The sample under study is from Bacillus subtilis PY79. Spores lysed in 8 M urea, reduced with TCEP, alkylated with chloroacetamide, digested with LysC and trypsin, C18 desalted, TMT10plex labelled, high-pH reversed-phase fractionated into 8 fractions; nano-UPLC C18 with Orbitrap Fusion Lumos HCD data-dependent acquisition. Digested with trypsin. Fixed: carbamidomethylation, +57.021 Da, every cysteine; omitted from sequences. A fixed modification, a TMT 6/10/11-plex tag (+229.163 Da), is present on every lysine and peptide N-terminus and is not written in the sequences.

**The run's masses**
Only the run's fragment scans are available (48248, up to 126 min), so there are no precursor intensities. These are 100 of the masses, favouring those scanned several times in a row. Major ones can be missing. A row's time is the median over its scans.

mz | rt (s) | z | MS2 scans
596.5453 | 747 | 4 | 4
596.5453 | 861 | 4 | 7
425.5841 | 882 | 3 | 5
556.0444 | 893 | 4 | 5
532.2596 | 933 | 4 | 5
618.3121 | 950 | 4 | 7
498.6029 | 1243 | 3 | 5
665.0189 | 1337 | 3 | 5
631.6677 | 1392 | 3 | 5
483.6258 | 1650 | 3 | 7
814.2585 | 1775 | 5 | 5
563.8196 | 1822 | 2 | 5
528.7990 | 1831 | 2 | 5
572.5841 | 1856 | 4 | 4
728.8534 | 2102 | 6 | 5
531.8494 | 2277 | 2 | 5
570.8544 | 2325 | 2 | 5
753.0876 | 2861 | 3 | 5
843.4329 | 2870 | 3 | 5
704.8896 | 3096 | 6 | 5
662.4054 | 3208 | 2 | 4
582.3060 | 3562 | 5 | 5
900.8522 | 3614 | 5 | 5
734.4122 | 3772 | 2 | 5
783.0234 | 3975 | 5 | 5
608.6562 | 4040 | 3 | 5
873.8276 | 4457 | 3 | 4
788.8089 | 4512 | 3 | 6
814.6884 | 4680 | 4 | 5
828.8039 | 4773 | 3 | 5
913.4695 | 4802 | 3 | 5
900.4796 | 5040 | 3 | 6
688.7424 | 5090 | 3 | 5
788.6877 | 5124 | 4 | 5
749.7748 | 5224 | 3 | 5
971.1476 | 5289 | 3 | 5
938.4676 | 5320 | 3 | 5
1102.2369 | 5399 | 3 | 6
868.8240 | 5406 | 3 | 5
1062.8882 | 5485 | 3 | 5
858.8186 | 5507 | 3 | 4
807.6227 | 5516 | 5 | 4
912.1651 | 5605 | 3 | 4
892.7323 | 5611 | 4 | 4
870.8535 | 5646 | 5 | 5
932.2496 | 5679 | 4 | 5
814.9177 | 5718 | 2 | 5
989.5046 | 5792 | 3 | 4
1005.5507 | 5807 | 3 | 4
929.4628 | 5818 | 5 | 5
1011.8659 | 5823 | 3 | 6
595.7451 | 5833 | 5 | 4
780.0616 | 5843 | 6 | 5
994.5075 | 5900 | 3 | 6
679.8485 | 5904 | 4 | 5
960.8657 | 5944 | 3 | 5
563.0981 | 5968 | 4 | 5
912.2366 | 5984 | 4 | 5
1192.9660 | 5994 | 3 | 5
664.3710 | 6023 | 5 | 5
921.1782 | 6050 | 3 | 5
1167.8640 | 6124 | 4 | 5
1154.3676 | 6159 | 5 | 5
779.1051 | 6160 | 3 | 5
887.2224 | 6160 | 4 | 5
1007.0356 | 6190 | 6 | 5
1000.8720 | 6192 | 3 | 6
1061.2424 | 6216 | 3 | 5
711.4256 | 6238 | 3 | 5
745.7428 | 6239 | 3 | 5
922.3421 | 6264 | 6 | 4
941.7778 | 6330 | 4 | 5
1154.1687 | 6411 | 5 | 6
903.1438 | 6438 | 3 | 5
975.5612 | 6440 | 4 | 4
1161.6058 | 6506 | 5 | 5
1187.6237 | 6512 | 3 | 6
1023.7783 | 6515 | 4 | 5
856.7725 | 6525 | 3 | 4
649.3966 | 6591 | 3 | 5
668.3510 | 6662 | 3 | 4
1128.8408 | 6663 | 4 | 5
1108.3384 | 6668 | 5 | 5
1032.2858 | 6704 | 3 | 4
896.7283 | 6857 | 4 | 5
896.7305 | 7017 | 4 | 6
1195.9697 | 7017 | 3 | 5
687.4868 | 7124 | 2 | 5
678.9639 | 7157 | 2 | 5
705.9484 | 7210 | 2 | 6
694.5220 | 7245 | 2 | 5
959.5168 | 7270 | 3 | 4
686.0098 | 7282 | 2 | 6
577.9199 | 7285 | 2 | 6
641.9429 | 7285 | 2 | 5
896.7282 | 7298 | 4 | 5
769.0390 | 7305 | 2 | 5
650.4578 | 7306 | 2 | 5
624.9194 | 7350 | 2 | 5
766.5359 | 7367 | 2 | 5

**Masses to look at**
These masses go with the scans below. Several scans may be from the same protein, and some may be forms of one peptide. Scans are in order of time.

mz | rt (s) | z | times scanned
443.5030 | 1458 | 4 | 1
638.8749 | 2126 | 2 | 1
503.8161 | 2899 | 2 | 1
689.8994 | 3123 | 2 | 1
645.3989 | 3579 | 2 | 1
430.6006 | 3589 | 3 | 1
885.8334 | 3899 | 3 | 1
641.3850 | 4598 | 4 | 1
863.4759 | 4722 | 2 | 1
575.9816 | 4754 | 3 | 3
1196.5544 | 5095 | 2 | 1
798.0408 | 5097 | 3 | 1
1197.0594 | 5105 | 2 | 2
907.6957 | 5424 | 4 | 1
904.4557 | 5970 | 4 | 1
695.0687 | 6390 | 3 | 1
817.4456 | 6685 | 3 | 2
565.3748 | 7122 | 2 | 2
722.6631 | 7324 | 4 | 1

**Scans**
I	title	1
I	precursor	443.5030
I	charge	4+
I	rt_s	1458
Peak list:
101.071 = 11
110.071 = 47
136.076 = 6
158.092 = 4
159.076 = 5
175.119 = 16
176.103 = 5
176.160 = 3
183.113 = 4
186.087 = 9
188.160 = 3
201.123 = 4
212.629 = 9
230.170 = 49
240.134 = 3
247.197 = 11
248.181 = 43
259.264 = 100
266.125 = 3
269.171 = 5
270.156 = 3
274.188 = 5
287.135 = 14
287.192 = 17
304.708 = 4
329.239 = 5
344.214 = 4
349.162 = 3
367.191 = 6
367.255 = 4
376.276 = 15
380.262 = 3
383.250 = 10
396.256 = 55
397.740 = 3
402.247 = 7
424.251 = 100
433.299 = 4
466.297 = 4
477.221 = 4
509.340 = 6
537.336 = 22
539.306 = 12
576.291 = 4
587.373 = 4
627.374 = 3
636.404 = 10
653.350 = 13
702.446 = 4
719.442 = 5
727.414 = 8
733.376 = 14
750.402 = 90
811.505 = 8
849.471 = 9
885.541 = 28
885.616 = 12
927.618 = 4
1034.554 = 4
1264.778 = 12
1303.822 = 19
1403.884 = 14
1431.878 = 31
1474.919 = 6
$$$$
Fragment matches: y1 +R 175.119; y2 +V 274.188; y3 +Q 402.247; y4 +H 539.306; y4++ 270.156; y5 +N 653.350; y6 +P 750.402; y7 +V 849.471; y9 +GQ 1034.554; b1 +G 287.192; b2 +H 424.251; b2++ 212.629; b3 +I 537.336; b3++ 269.171; b4 +V 636.404; b6++ +TG 397.740; y1-NH3 158.092; y6-NH3 733.376; y6-NH3++ 367.191; b5-H2O 719.442; a2 396.256; a3 509.340; int(TG) 159.076; int(VT-H2O) 183.113; int(GQ) 186.087; int(VT) 201.123; int(HQ) 266.125; int(TGQ) 287.135; int(PNH) 349.162; int(PNHQ) 477.221; int(PNHQV) 576.291; imm Q 101.071; imm H 110.071; cleaved tag 230.170
Call: GHIVTGQVPNHQVR (confident, 99%)

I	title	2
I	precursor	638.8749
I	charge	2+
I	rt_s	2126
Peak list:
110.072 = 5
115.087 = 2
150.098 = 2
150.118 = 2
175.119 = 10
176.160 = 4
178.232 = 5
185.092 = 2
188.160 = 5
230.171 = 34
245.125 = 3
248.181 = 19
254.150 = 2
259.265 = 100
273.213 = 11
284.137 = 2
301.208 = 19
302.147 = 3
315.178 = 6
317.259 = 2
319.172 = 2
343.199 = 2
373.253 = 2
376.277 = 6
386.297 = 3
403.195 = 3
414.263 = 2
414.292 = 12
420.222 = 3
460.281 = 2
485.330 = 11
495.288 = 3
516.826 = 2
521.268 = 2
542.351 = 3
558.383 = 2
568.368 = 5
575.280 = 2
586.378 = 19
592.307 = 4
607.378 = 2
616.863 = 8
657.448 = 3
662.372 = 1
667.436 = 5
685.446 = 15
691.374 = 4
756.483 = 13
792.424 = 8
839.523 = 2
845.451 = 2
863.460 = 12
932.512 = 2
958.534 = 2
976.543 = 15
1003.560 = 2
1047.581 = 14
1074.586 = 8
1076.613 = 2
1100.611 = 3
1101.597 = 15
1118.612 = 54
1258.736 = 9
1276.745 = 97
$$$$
Fragment matches: y1 +R 175.119; y3 +GS 319.172; y4 +T 420.222; y5 +T 521.268; y6 +A 592.307; y7 +V 691.374; y8 +T 792.424; y9 +A 863.460; y10 +L 976.543; b1 +A 301.208; b2 +L 414.292; b3 +A 485.330; b4 +T 586.378; b5 +V 685.446; b6 +A 756.483; y2-NH3 245.125; y3-NH3 302.147; y4-NH3 403.195; y6-NH3 575.280; y9-H2O 845.451; y10-H2O 958.534; b4-H2O 568.368; b5-H2O 667.436; b7-H2O 839.523; a1 273.213; a2 386.297; a4 558.383; a5 657.448; prec 1276.745; int(ATVA) 343.199; cleaved tag 230.171
Call: ALATVATTGSR (confident, 99%)

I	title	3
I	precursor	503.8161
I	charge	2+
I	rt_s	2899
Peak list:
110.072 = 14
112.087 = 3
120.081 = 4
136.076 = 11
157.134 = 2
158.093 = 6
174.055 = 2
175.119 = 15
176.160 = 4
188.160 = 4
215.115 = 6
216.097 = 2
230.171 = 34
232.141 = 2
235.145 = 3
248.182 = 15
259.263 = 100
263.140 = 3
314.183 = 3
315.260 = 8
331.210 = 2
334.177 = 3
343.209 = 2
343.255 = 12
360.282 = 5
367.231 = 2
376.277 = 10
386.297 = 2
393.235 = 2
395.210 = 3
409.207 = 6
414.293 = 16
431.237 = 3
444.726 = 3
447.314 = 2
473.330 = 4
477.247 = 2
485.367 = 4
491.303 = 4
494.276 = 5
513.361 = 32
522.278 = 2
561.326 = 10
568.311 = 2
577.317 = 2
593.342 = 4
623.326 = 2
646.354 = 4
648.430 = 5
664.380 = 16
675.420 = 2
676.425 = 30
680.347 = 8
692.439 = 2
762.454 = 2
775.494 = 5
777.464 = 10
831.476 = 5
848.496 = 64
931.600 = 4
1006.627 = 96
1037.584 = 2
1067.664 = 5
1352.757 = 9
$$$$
Fragment matches: y1 +R 175.119; y2 +G 232.141; y3 +V 331.210; y4 +Y 494.276; y5 +V 593.342; y6 +A 664.380; b1 +L 343.255; b2 +A 414.293; b3 +V 513.361; b4 +Y 676.425; b5 +V 775.494; y1-NH3 158.093; y2-NH3 215.115; y3-NH3 314.183; y4-NH3 477.247; a1 315.260; a2 386.297; a3 485.367; a4 648.430; prec 1006.627; int(AVY) 334.177; imm R-NH3 112.087; imm Y 136.076; cleaved tag 230.171
Call: LAVYVGR (confident, 99%)

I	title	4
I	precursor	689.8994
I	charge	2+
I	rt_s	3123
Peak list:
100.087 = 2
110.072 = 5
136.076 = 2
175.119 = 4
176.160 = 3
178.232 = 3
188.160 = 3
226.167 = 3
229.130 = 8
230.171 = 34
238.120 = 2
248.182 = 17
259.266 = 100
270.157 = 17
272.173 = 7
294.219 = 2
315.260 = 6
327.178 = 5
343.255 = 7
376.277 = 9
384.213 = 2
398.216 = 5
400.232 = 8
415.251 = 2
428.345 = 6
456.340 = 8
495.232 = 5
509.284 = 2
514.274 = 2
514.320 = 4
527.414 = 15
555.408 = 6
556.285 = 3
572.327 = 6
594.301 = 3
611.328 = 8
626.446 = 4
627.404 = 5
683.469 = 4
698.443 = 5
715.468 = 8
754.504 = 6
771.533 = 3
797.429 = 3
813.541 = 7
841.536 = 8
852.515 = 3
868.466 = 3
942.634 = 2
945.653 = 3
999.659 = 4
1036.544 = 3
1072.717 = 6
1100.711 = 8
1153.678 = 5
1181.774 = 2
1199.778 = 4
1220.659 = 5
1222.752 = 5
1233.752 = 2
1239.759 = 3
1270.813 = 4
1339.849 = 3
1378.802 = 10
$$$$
Fragment matches: y1 +R 175.119; y10 1036.544; b1 +I 343.255; a1 315.260; imm Y 136.076; cleaved tag 230.171
Call: ITAIGTYAPSR (tentative, 50%) / another sequence or form (tentative, 50%)

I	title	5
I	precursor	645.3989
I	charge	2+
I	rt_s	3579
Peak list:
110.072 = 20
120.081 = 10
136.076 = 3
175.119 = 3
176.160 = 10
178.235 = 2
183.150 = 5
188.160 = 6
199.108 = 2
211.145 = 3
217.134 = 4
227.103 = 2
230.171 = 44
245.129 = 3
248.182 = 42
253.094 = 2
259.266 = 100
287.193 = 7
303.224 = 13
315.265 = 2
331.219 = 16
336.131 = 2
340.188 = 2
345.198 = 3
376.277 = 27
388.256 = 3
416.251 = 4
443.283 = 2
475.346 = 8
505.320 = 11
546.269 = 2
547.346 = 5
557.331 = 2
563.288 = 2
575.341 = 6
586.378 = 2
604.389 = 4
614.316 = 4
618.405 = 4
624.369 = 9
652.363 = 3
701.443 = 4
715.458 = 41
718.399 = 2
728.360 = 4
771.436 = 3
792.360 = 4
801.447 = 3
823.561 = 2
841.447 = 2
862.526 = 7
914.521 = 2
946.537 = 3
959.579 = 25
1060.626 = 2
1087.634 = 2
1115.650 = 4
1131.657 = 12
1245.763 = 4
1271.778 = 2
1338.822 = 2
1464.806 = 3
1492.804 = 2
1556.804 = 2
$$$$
Fragment matches: y1 +K 376.277; y2 +E 505.320; y3 +I 618.405; y4 +P 715.458; y5 +F 862.526; y6 +P 959.579; b1 +T 331.219; b3 +PF 575.341; b6 +PIE 914.521; b3-H2O 557.331; a1 303.224; a3 547.346; int(PIE) 340.188; imm F 120.081; cleaved tag 230.171
Call: TPFPIEK (confident, 99%)

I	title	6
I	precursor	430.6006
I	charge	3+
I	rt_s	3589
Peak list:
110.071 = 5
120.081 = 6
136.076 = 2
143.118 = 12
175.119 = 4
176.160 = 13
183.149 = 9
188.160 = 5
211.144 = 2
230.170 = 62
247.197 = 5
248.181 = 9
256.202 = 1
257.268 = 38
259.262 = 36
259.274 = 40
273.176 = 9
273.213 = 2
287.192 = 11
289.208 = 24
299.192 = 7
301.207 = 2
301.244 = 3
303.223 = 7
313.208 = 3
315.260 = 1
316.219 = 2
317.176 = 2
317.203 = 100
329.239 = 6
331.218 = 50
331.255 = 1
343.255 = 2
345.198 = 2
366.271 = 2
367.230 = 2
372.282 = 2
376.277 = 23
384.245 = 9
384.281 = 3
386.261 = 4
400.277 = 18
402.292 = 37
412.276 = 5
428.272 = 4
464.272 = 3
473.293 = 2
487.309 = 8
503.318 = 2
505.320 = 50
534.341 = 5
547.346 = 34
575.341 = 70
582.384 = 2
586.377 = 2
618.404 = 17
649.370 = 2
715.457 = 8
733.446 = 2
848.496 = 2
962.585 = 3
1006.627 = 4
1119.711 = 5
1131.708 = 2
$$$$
The same neutral mass as scan 5, at another charge and at about the same time. Shared peaks include that scan's b1, b3, y1, y2, y3 and y4.
Fragment matches: y1 +K 376.277; y2 +E 505.320; y3 +I 618.404; y4 +P 715.457; b1 +T 331.218; b2 +P 428.272; b3 +F 575.341; y2-H2O 487.309; a1 303.223; a2 400.277; a3 547.346; imm F 120.081; cleaved tag 230.170
Call: TPFPIEK (confident, 99%)

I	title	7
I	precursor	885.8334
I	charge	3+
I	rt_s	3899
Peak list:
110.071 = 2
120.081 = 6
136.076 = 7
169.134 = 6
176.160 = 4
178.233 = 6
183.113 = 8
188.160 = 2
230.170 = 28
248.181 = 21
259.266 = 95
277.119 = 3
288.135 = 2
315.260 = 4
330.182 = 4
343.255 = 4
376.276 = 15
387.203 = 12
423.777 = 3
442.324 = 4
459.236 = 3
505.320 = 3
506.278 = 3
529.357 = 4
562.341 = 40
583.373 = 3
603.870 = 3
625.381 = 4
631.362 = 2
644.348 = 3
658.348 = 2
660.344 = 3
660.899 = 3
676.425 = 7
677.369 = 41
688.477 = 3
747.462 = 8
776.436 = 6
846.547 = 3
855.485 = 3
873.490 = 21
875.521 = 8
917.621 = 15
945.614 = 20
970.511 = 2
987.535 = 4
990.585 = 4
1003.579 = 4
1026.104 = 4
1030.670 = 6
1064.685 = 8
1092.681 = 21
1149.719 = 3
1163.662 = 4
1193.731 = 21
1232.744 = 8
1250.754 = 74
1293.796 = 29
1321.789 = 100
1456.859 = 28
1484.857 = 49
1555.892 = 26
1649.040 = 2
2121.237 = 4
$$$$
Fragment matches: y1 +K 376.276; y2 +E 505.320; y3 +G 562.341; y4 +N[Deamidated] 677.369; y5 +V 776.436; y6 +P 873.490; y7 +N 987.535; b2 +TK 688.477; b4 +TG 846.547; b4++ 423.777; b5 +V 945.614; b6 +F 1092.681; b7 +T 1193.731; b8 +G 1250.754; b9 +A 1321.789; b10 +Y 1484.857; b11 +A 1555.892; y4-NH3 660.344; y4-H2O++ 330.182; y6-H2O 855.485; y7-NH3 970.511; b8-H2O 1232.744; a5 917.621; a6 1064.685; a9 1293.796; a10 1456.859; imm F 120.081; imm Y 136.076; cleaved tag 230.170
Call: TKTGVFTGAYAINPVN[Deamidated]GEK (confident, 99%)

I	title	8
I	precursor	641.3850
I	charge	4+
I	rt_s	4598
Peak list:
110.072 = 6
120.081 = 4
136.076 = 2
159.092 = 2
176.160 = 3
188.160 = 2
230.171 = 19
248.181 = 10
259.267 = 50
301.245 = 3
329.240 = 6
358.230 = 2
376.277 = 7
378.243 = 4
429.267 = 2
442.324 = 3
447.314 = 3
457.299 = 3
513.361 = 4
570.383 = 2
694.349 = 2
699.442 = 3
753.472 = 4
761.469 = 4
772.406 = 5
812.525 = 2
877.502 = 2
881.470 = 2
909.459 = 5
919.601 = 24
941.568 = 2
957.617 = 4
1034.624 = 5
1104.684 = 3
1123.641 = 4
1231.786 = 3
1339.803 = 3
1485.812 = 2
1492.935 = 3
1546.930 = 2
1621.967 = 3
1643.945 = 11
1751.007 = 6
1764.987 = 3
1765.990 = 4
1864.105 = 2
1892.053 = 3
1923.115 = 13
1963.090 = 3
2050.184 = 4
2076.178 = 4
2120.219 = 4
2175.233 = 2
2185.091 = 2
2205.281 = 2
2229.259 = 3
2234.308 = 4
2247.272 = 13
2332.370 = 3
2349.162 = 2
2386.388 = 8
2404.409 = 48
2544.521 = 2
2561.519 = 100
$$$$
Fragment matches: y1 +K 376.277; y4 +GEK 919.601; y5 +N[Deamidated] 1034.624; y7 +TK 1492.935; y8 +E 1621.967; y9 +E 1751.007; y10 +L 1864.105; y11 +W 2050.184; y13 +IA 2234.308; b1 +V 329.240; b2 +I 442.324; b3 +A 513.361; b4 +W 699.442; b5 +L 812.525; b6 +E 941.568; b10 1643.945; a1 301.245; imm W 159.092; cleaved tag 230.171
Call: VIAWLEETKN[Deamidated]GEKK (confident, 99%)

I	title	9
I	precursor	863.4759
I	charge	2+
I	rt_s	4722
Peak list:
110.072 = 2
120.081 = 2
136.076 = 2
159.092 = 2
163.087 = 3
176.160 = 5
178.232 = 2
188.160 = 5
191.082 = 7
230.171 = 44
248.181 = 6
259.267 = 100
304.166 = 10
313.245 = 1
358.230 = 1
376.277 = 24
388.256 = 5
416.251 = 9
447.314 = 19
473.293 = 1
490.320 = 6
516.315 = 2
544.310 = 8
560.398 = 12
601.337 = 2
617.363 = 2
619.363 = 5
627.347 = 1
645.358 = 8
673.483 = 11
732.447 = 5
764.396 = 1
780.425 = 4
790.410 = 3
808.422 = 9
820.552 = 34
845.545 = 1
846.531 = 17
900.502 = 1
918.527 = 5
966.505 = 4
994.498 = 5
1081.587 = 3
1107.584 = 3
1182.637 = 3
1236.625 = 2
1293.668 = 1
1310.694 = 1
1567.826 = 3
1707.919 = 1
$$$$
Fragment matches: y1 +K 376.277; y2 +N 490.320; y3 +E 619.363; y4 +L 732.447; y5 +W 918.527; y6 +Y 1081.587; y7 +T 1182.637; y8 +Q 1310.694; b1 +W 416.251; b2 +Q 544.310; b3 +T 645.358; b4 +Y 808.422; b5 +W 994.498; b6 +L 1107.584; b7 +E 1236.625; y2-NH3 473.293; y8-NH3 1293.668; b3-H2O 627.347; b4-H2O 790.410; a1 388.256; a2 516.315; a3 617.363; a4 780.425; a5 966.505; imm Y 136.076; imm W 159.092; cleaved tag 230.171
Call: WQTYWLENK (confident, 99%)

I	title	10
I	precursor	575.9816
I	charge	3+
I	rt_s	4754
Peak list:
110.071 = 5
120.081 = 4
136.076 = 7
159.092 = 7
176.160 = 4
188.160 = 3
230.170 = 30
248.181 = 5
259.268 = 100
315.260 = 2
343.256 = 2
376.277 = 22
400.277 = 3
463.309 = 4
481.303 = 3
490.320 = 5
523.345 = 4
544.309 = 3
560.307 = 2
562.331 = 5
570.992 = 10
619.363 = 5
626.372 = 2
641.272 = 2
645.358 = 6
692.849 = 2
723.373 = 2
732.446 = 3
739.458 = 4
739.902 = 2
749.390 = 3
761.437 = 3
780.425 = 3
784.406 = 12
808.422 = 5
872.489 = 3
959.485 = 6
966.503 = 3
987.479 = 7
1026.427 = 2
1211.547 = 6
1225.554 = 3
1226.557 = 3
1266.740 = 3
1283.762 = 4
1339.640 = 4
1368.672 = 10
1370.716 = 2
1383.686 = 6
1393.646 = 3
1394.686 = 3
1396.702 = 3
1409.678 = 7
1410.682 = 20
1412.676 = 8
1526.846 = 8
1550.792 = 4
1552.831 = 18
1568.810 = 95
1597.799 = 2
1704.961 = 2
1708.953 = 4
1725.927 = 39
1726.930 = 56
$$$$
Same neutral mass as scan 9, in a different charge state. Shared peaks include that scan's b2, b3, b4, y1, y2, y3 and y4.
Fragment matches: y1 +K 376.277; y2 +N 490.320; y3 +E 619.363; y4 +L 732.446; b2 +WQ 544.309; b3 +T 645.358; b4 +Y 808.422; a4 780.425; imm Y 136.076; imm W 159.092; cleaved tag 230.170
Call: WQTYWLENK (fairly confident, 90%)

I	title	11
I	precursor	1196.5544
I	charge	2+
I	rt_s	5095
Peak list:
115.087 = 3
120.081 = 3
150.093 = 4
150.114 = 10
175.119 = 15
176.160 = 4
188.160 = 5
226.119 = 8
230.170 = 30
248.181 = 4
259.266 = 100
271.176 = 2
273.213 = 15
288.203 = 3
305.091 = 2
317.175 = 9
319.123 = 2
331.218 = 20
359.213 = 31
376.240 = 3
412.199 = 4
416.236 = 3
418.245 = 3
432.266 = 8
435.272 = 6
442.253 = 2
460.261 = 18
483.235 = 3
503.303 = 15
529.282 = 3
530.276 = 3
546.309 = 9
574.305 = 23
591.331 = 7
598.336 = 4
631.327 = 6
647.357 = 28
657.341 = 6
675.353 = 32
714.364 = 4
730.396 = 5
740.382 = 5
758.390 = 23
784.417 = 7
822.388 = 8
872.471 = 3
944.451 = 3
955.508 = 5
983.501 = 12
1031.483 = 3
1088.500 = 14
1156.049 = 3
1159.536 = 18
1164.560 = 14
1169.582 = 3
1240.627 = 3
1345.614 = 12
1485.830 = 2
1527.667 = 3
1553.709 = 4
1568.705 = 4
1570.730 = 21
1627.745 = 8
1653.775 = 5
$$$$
Fragment matches: y1 +R 175.119; y2 +L 288.203; y3 +F 435.272; y4 +Y 598.336; y5 +W 784.417; y6 +C 944.451; y7 +S 1031.483; y8 +G 1088.500; y9 +A 1159.536; y10 +W 1345.614; y12 +PQ 1570.730; b1 +E 359.213; b2 +T 460.261; b3 +N 574.305; b4 +T 675.353; b5 +M[Oxidation] 822.388; y2-NH3 271.176; y3-NH3 418.245; y12-NH3 1553.709; y13-CH4SO 1653.775; b2-H2O 442.253; b4-H2O 657.341; b5-CH4SO 758.390; b7-CH4SO 983.501; b8-CH4SO 1169.582; a1 331.218; a2 432.266; a3 546.309; a4 647.357; prec-CH4SO++ 1164.560; int(PQ) 226.119; int(GSC) 305.091; int(PQW) 412.199; int(PQWA) 483.235; imm F 120.081; cleaved tag 230.170
Call: ETNTM[Oxidation]PQWAGSCWYFLR (confident, 99%)

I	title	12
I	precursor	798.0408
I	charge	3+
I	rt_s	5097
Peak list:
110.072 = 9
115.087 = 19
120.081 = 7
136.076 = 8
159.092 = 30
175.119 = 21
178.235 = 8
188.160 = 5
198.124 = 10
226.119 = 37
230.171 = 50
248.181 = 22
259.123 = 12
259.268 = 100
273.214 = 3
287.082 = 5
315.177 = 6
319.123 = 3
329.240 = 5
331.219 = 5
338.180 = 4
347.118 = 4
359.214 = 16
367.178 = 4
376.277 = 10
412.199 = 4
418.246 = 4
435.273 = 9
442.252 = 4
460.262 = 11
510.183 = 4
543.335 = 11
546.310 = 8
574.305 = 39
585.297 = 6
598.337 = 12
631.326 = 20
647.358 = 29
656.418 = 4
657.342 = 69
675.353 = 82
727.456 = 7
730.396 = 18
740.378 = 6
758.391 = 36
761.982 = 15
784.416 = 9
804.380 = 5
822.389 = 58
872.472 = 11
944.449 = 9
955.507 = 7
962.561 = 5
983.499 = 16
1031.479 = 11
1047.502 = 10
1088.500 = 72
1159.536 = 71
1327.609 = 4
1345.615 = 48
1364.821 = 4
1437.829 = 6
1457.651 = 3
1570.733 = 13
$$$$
The same neutral mass as scan 11, in a different charge state and at about the same time. The peaks in common include that scan's y4, y5, y6, y7, y8, y9, y10 and y12.
Fragment matches: y1 +R 175.119; y3 +FL 435.273; y4 +Y 598.337; y5 +W 784.416; y6 +C 944.449; y7 +S 1031.479; y8 +G 1088.500; y9 +A 1159.536; y10 +W 1345.615; y12 +PQ 1570.733; b1 +E 359.214; b2 +T 460.262; b3 +N 574.305; b4 +T 675.353; b5 +M[Oxidation] 822.389; b7 +PQ 1047.502; y3-NH3 418.246; y10-H2O 1327.609; b2-H2O 442.252; b4-H2O 657.342; b5-CH4SO 758.391; b5-H2O 804.380; b7-CH4SO 983.499; a1 331.219; a3 546.310; a4 647.358; int(PQ-CO) 198.124; int(PQ) 226.119; int(CW-CO) 319.123; int(CW) 347.118; int(PQW) 412.199; int(CWY) 510.183; imm F 120.081; imm Y 136.076; imm W 159.092; cleaved tag 230.171
Call: ETNTM[Oxidation]PQWAGSCWYFLR (confident, 99%)

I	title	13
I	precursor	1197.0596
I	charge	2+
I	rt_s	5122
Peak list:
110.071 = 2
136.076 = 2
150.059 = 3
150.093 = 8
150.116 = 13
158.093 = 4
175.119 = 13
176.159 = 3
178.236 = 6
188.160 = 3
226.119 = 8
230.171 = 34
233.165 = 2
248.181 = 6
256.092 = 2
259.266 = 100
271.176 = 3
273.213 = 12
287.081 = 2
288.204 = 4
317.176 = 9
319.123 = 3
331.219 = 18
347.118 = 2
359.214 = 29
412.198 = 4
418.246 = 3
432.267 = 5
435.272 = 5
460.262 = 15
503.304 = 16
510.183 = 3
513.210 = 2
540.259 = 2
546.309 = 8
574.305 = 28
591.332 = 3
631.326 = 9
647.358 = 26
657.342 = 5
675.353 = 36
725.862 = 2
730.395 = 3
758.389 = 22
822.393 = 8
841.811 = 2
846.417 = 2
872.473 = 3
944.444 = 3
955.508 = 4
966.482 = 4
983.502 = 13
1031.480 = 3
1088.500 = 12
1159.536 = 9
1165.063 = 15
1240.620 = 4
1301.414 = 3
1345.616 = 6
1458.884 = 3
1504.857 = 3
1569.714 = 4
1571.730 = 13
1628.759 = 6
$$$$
Fragment matches: y1 +R 175.119; y2 +L 288.204; y3 +F 435.272; y6 +CWY 944.444; y7 +S 1031.480; y8 +G 1088.500; y9 +A 1159.536; y10 +W 1345.616; b1 +E 359.214; b2 +T 460.262; b3 +N 574.305; b4 +T 675.353; b5 +M[Oxidation] 822.393; y1-NH3 158.093; y2-NH3 271.176; y3-NH3 418.246; b4-H2O 657.342; b5-CH4SO 758.389; b7-CH4SO 983.502; b9-CH4SO 1240.620; a1 331.219; a2 432.267; a3 546.309; a4 647.358; int(PQW) 412.198; int(CWY) 510.183; int(PQWAG) 540.259; imm Y 136.076; cleaved tag 230.171
Call: ETNTM[Oxidation]PQWAGSCWYFLR with an M+1 precursor (fairly confident, 95%)

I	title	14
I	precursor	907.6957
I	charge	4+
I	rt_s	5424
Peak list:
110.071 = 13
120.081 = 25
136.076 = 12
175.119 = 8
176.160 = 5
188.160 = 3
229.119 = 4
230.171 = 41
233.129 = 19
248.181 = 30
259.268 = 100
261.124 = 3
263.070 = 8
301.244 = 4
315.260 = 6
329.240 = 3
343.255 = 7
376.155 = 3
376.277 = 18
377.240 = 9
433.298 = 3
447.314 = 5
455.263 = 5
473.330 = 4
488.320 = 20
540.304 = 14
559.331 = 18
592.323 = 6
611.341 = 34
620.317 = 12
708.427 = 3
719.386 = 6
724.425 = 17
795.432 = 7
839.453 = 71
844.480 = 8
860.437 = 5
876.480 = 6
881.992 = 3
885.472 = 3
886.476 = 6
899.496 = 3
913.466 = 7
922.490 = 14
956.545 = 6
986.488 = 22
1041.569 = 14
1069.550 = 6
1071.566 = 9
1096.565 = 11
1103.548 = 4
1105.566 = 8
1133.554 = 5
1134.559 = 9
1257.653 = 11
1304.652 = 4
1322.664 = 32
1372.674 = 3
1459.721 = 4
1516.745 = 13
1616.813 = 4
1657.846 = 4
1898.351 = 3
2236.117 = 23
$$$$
Fragment matches: y1 +R 175.119; y4 +ILS 488.320; y8 876.480; y10 +GY 1096.565; y12 +PE 1322.664; y13 +H 1459.721; y14 +G 1516.745; b1 +F 377.240; b2 +Y 540.304; b3 +A 611.341; b4 +L 724.425; b5 +D 839.453; b6 +M[Oxidation] 986.488; b7 +F 1133.554; y12-H2O 1304.652; b6-CH4SO 922.490; a7 1105.566; int(LD) 229.119; int(PY-CO) 233.129; int(PY) 261.124; int(DM[Oxidation]) 263.070; int(LDM[Oxidation]) 376.155; imm H 110.071; imm F 120.081; imm Y 136.076; cleaved tag 230.171
Call: FYALDM[Oxidation]FPYPSGAGLHVGHPEGYTATDILSR (confident, 99%)

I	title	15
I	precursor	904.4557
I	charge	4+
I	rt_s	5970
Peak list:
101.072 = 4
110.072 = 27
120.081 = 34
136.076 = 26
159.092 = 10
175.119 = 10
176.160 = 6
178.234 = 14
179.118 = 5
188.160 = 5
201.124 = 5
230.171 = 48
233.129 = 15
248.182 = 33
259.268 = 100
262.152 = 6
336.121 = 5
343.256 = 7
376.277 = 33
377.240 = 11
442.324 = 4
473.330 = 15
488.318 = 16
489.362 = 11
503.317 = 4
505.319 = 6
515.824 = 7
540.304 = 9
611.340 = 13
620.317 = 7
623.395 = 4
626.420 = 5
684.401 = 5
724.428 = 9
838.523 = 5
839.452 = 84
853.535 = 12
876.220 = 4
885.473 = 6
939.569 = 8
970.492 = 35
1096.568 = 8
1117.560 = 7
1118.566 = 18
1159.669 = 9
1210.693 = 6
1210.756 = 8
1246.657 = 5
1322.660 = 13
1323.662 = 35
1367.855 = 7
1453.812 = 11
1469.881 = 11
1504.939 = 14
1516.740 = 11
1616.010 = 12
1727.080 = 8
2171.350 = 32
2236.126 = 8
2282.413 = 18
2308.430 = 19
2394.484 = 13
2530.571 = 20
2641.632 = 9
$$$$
Fragment matches: y1 +R 175.119; y2 +S 262.152; y4 +IL 488.318; y10 1096.568; y12 +PE 1322.660; y14 +GH 1516.740; b1 +F 377.240; b2 +Y 540.304; b3 +A 611.340; b4 +L 724.428; b5 +D 839.452; b6 +M 970.492; b7 +F 1117.560; y3-H2O++ 179.118; imm H 110.072; imm F 120.081; imm Y 136.076; cleaved tag 230.171; b7 isotope 1118.566; y12 isotope 1323.662
Call: FYALDMFPYPSGAGLHVGHPEGYTATDILSR with an M+3 precursor (fairly confident, 90%)

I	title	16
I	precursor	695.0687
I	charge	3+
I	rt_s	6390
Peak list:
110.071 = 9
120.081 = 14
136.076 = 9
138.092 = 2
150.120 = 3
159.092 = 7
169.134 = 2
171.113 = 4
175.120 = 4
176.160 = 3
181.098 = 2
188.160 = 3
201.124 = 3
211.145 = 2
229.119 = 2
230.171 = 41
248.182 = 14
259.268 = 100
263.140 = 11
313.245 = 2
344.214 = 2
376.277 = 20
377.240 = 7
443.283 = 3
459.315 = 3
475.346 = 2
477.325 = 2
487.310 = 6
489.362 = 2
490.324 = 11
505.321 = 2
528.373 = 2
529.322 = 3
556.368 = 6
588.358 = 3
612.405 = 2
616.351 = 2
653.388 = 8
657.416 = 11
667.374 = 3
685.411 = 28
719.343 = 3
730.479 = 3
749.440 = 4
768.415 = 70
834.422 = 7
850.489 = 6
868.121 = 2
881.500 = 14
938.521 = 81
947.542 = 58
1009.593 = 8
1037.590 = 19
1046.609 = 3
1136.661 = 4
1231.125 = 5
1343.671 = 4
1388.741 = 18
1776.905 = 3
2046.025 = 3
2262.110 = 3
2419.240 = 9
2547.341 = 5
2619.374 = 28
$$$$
Fragment matches: y2 +PF 263.140; y4 +KE 749.440; y5 +T 850.489; y6 +P 947.542; y7 +V 1046.609; b1 +F 377.240; b2 +L 490.324; b3 +Y 653.388; b4 +D 768.415; b5 +I 881.500; b6 +G 938.521; b7 +V 1037.590; b8 +V 1136.661; a7 1009.593; int(IG) 171.113; int(DI-CO) 201.124; int(DI) 229.119; int(TK) 459.315; int(KE) 487.310; int(PTK) 556.368; int(TKE) 588.358; int(PTKE) 685.411; imm F 120.081; imm Y 136.076; cleaved tag 230.171
Call: FLYDIGVVPTKEPF (confident, 99%)

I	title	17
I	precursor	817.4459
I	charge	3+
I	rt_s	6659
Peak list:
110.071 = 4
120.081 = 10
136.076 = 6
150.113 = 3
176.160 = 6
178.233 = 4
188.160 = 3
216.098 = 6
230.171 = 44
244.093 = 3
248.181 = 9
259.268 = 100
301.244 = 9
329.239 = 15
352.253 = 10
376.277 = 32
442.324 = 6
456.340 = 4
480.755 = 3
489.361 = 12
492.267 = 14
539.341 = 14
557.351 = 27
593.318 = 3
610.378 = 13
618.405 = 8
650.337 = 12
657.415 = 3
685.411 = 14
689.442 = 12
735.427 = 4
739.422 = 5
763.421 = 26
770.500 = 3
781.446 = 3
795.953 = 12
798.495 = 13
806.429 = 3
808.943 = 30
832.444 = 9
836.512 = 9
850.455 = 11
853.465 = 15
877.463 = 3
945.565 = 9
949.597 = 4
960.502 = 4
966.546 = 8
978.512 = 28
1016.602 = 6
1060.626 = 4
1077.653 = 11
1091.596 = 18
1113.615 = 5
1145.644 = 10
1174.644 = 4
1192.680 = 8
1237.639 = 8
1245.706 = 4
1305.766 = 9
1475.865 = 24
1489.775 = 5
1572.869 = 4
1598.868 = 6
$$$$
Fragment matches: y1 +K 376.277; y2 +Y 539.341; y3 +A 610.378; y4 +E 739.422; y5 +N 853.465; y6 +I 966.546; y7 +F 1113.615; b2 +FN[Deamidated] 492.267; b3 +T 593.318; b4 +G 650.337; b5 +I 763.421; b6 +S 850.455; b7 +Q 978.512; b8 +L 1091.596; b6-H2O 832.444; b7-H2O 960.502; a5 735.427; imm F 120.081; imm Y 136.076; cleaved tag 230.171
Call: FN[Deamidated]TGISQLM[Oxidation]VFINEAYK (fairly confident, 90%)

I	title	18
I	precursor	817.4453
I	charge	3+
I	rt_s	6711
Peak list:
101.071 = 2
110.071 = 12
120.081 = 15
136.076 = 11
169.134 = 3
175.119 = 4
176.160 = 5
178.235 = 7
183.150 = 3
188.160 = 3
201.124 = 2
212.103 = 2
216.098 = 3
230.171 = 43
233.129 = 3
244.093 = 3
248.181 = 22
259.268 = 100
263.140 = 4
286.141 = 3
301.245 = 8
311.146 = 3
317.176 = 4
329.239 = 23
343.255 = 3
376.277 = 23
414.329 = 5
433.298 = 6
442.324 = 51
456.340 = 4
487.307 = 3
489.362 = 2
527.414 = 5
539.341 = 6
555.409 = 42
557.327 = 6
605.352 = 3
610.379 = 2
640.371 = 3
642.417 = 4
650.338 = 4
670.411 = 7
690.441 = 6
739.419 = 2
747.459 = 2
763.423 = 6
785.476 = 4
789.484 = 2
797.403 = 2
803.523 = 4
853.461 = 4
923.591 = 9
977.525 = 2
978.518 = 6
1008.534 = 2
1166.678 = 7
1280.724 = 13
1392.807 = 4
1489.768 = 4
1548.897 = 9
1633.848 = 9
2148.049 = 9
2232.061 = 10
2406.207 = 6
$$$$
Same precursor as scan 17. The peaks in common include scan 17's b4, b5, b7, y1, y2, y3, y4 and y5.
Fragment matches: y1 +K 376.277; y2 +Y 539.341; y3 +A 610.379; y4 +E 739.419; y5 +N 853.461; b4 650.338; b5 +I 763.423; b7 +SQ 978.518; imm Q 101.071; imm F 120.081; imm Y 136.076; cleaved tag 230.171
Call: FN[Deamidated]TGISQLM[Oxidation]VFINEAYK (leaning, 75%) / another sequence or form (doubtful, 25%)

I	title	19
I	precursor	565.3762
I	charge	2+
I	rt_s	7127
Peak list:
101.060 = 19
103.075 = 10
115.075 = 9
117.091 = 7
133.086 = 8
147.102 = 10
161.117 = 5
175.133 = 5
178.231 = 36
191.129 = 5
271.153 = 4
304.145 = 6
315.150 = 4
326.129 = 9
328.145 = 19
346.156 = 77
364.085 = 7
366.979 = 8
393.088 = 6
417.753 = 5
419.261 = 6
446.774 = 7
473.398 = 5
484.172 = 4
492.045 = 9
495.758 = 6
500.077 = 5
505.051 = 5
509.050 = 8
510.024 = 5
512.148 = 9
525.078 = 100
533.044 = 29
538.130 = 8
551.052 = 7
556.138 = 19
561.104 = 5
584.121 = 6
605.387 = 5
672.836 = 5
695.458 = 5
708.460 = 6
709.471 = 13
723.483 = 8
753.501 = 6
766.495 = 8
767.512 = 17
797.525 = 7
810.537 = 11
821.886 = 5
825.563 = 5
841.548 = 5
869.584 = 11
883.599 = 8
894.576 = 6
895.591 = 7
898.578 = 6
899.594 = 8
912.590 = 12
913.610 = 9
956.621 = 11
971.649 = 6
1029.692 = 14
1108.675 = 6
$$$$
Fragment matches: none
Call: no peptide assigned

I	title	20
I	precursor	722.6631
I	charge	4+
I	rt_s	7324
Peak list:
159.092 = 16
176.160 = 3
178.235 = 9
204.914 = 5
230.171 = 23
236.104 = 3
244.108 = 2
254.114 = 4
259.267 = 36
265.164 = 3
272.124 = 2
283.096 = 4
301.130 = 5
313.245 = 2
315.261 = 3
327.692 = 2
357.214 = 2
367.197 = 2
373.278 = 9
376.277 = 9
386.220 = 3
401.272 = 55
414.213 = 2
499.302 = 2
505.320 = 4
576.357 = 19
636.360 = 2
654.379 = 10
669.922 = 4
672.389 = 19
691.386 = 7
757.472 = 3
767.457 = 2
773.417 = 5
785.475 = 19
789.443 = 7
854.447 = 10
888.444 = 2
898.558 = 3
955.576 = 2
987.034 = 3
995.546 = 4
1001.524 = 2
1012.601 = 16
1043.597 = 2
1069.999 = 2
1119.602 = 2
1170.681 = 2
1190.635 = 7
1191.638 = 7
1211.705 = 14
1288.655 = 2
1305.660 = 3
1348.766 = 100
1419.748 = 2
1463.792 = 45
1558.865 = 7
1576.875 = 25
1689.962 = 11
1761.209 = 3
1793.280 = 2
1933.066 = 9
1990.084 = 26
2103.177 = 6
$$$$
Fragment matches: none
Call: unassigned

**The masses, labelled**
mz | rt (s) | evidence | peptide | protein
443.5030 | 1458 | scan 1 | GHIVTGQVPNHQVR | tuaC
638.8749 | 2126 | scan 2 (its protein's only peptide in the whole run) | ALATVATTGSR | yrpD (rests on one peptide)
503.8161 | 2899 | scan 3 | LAVYVGR | tuaC
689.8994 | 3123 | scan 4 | ITAIGTYAPSR (only a guess) | fabHB, if the peptide is right
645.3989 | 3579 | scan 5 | TPFPIEK | fabHB
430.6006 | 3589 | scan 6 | TPFPIEK | fabHB
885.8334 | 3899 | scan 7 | TKTGVFTGAYAINPVN[Deamidated]GEK | leuS
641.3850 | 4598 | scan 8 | VIAWLEETKN[Deamidated]GEKK | leuS
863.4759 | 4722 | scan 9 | WQTYWLENK | leuS
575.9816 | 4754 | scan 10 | WQTYWLENK | leuS
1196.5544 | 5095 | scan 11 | ETNTM[Oxidation]PQWAGSCWYFLR | leuS
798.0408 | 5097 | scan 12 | ETNTM[Oxidation]PQWAGSCWYFLR | leuS
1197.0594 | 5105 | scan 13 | ETNTM[Oxidation]PQWAGSCWYFLR with an M+1 precursor | leuS
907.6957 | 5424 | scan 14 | FYALDM[Oxidation]FPYPSGAGLHVGHPEGYTATDILSR | leuS
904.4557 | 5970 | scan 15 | FYALDMFPYPSGAGLHVGHPEGYTATDILSR with an M+3 precursor | leuS
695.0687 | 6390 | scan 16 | FLYDIGVVPTKEPF | leuS
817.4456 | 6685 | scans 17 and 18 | FN[Deamidated]TGISQLM[Oxidation]VFINEAYK | leuS
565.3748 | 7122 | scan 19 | unknown | -
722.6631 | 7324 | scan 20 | unknown | -

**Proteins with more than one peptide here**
- Scans 1 and 3: 2 peptides of Putative teichuronic acid biosynthesis glycosyltransferase TuaC (tuaC, O32272). These scans cover residues 221-227 and 266-279 of its 389 residues.
- Scans 7, 8, 9, 10, 11, 12, 13, 14, 15, 16 and 17: 7 peptides of Leucine--tRNA ligase (leuS, P36430). These scans cover residues 12-20, 33-63, 299-317, 394-407, 486-502, 547-560 and 673-689 of its 804 residues. Scan 18 may belong here too.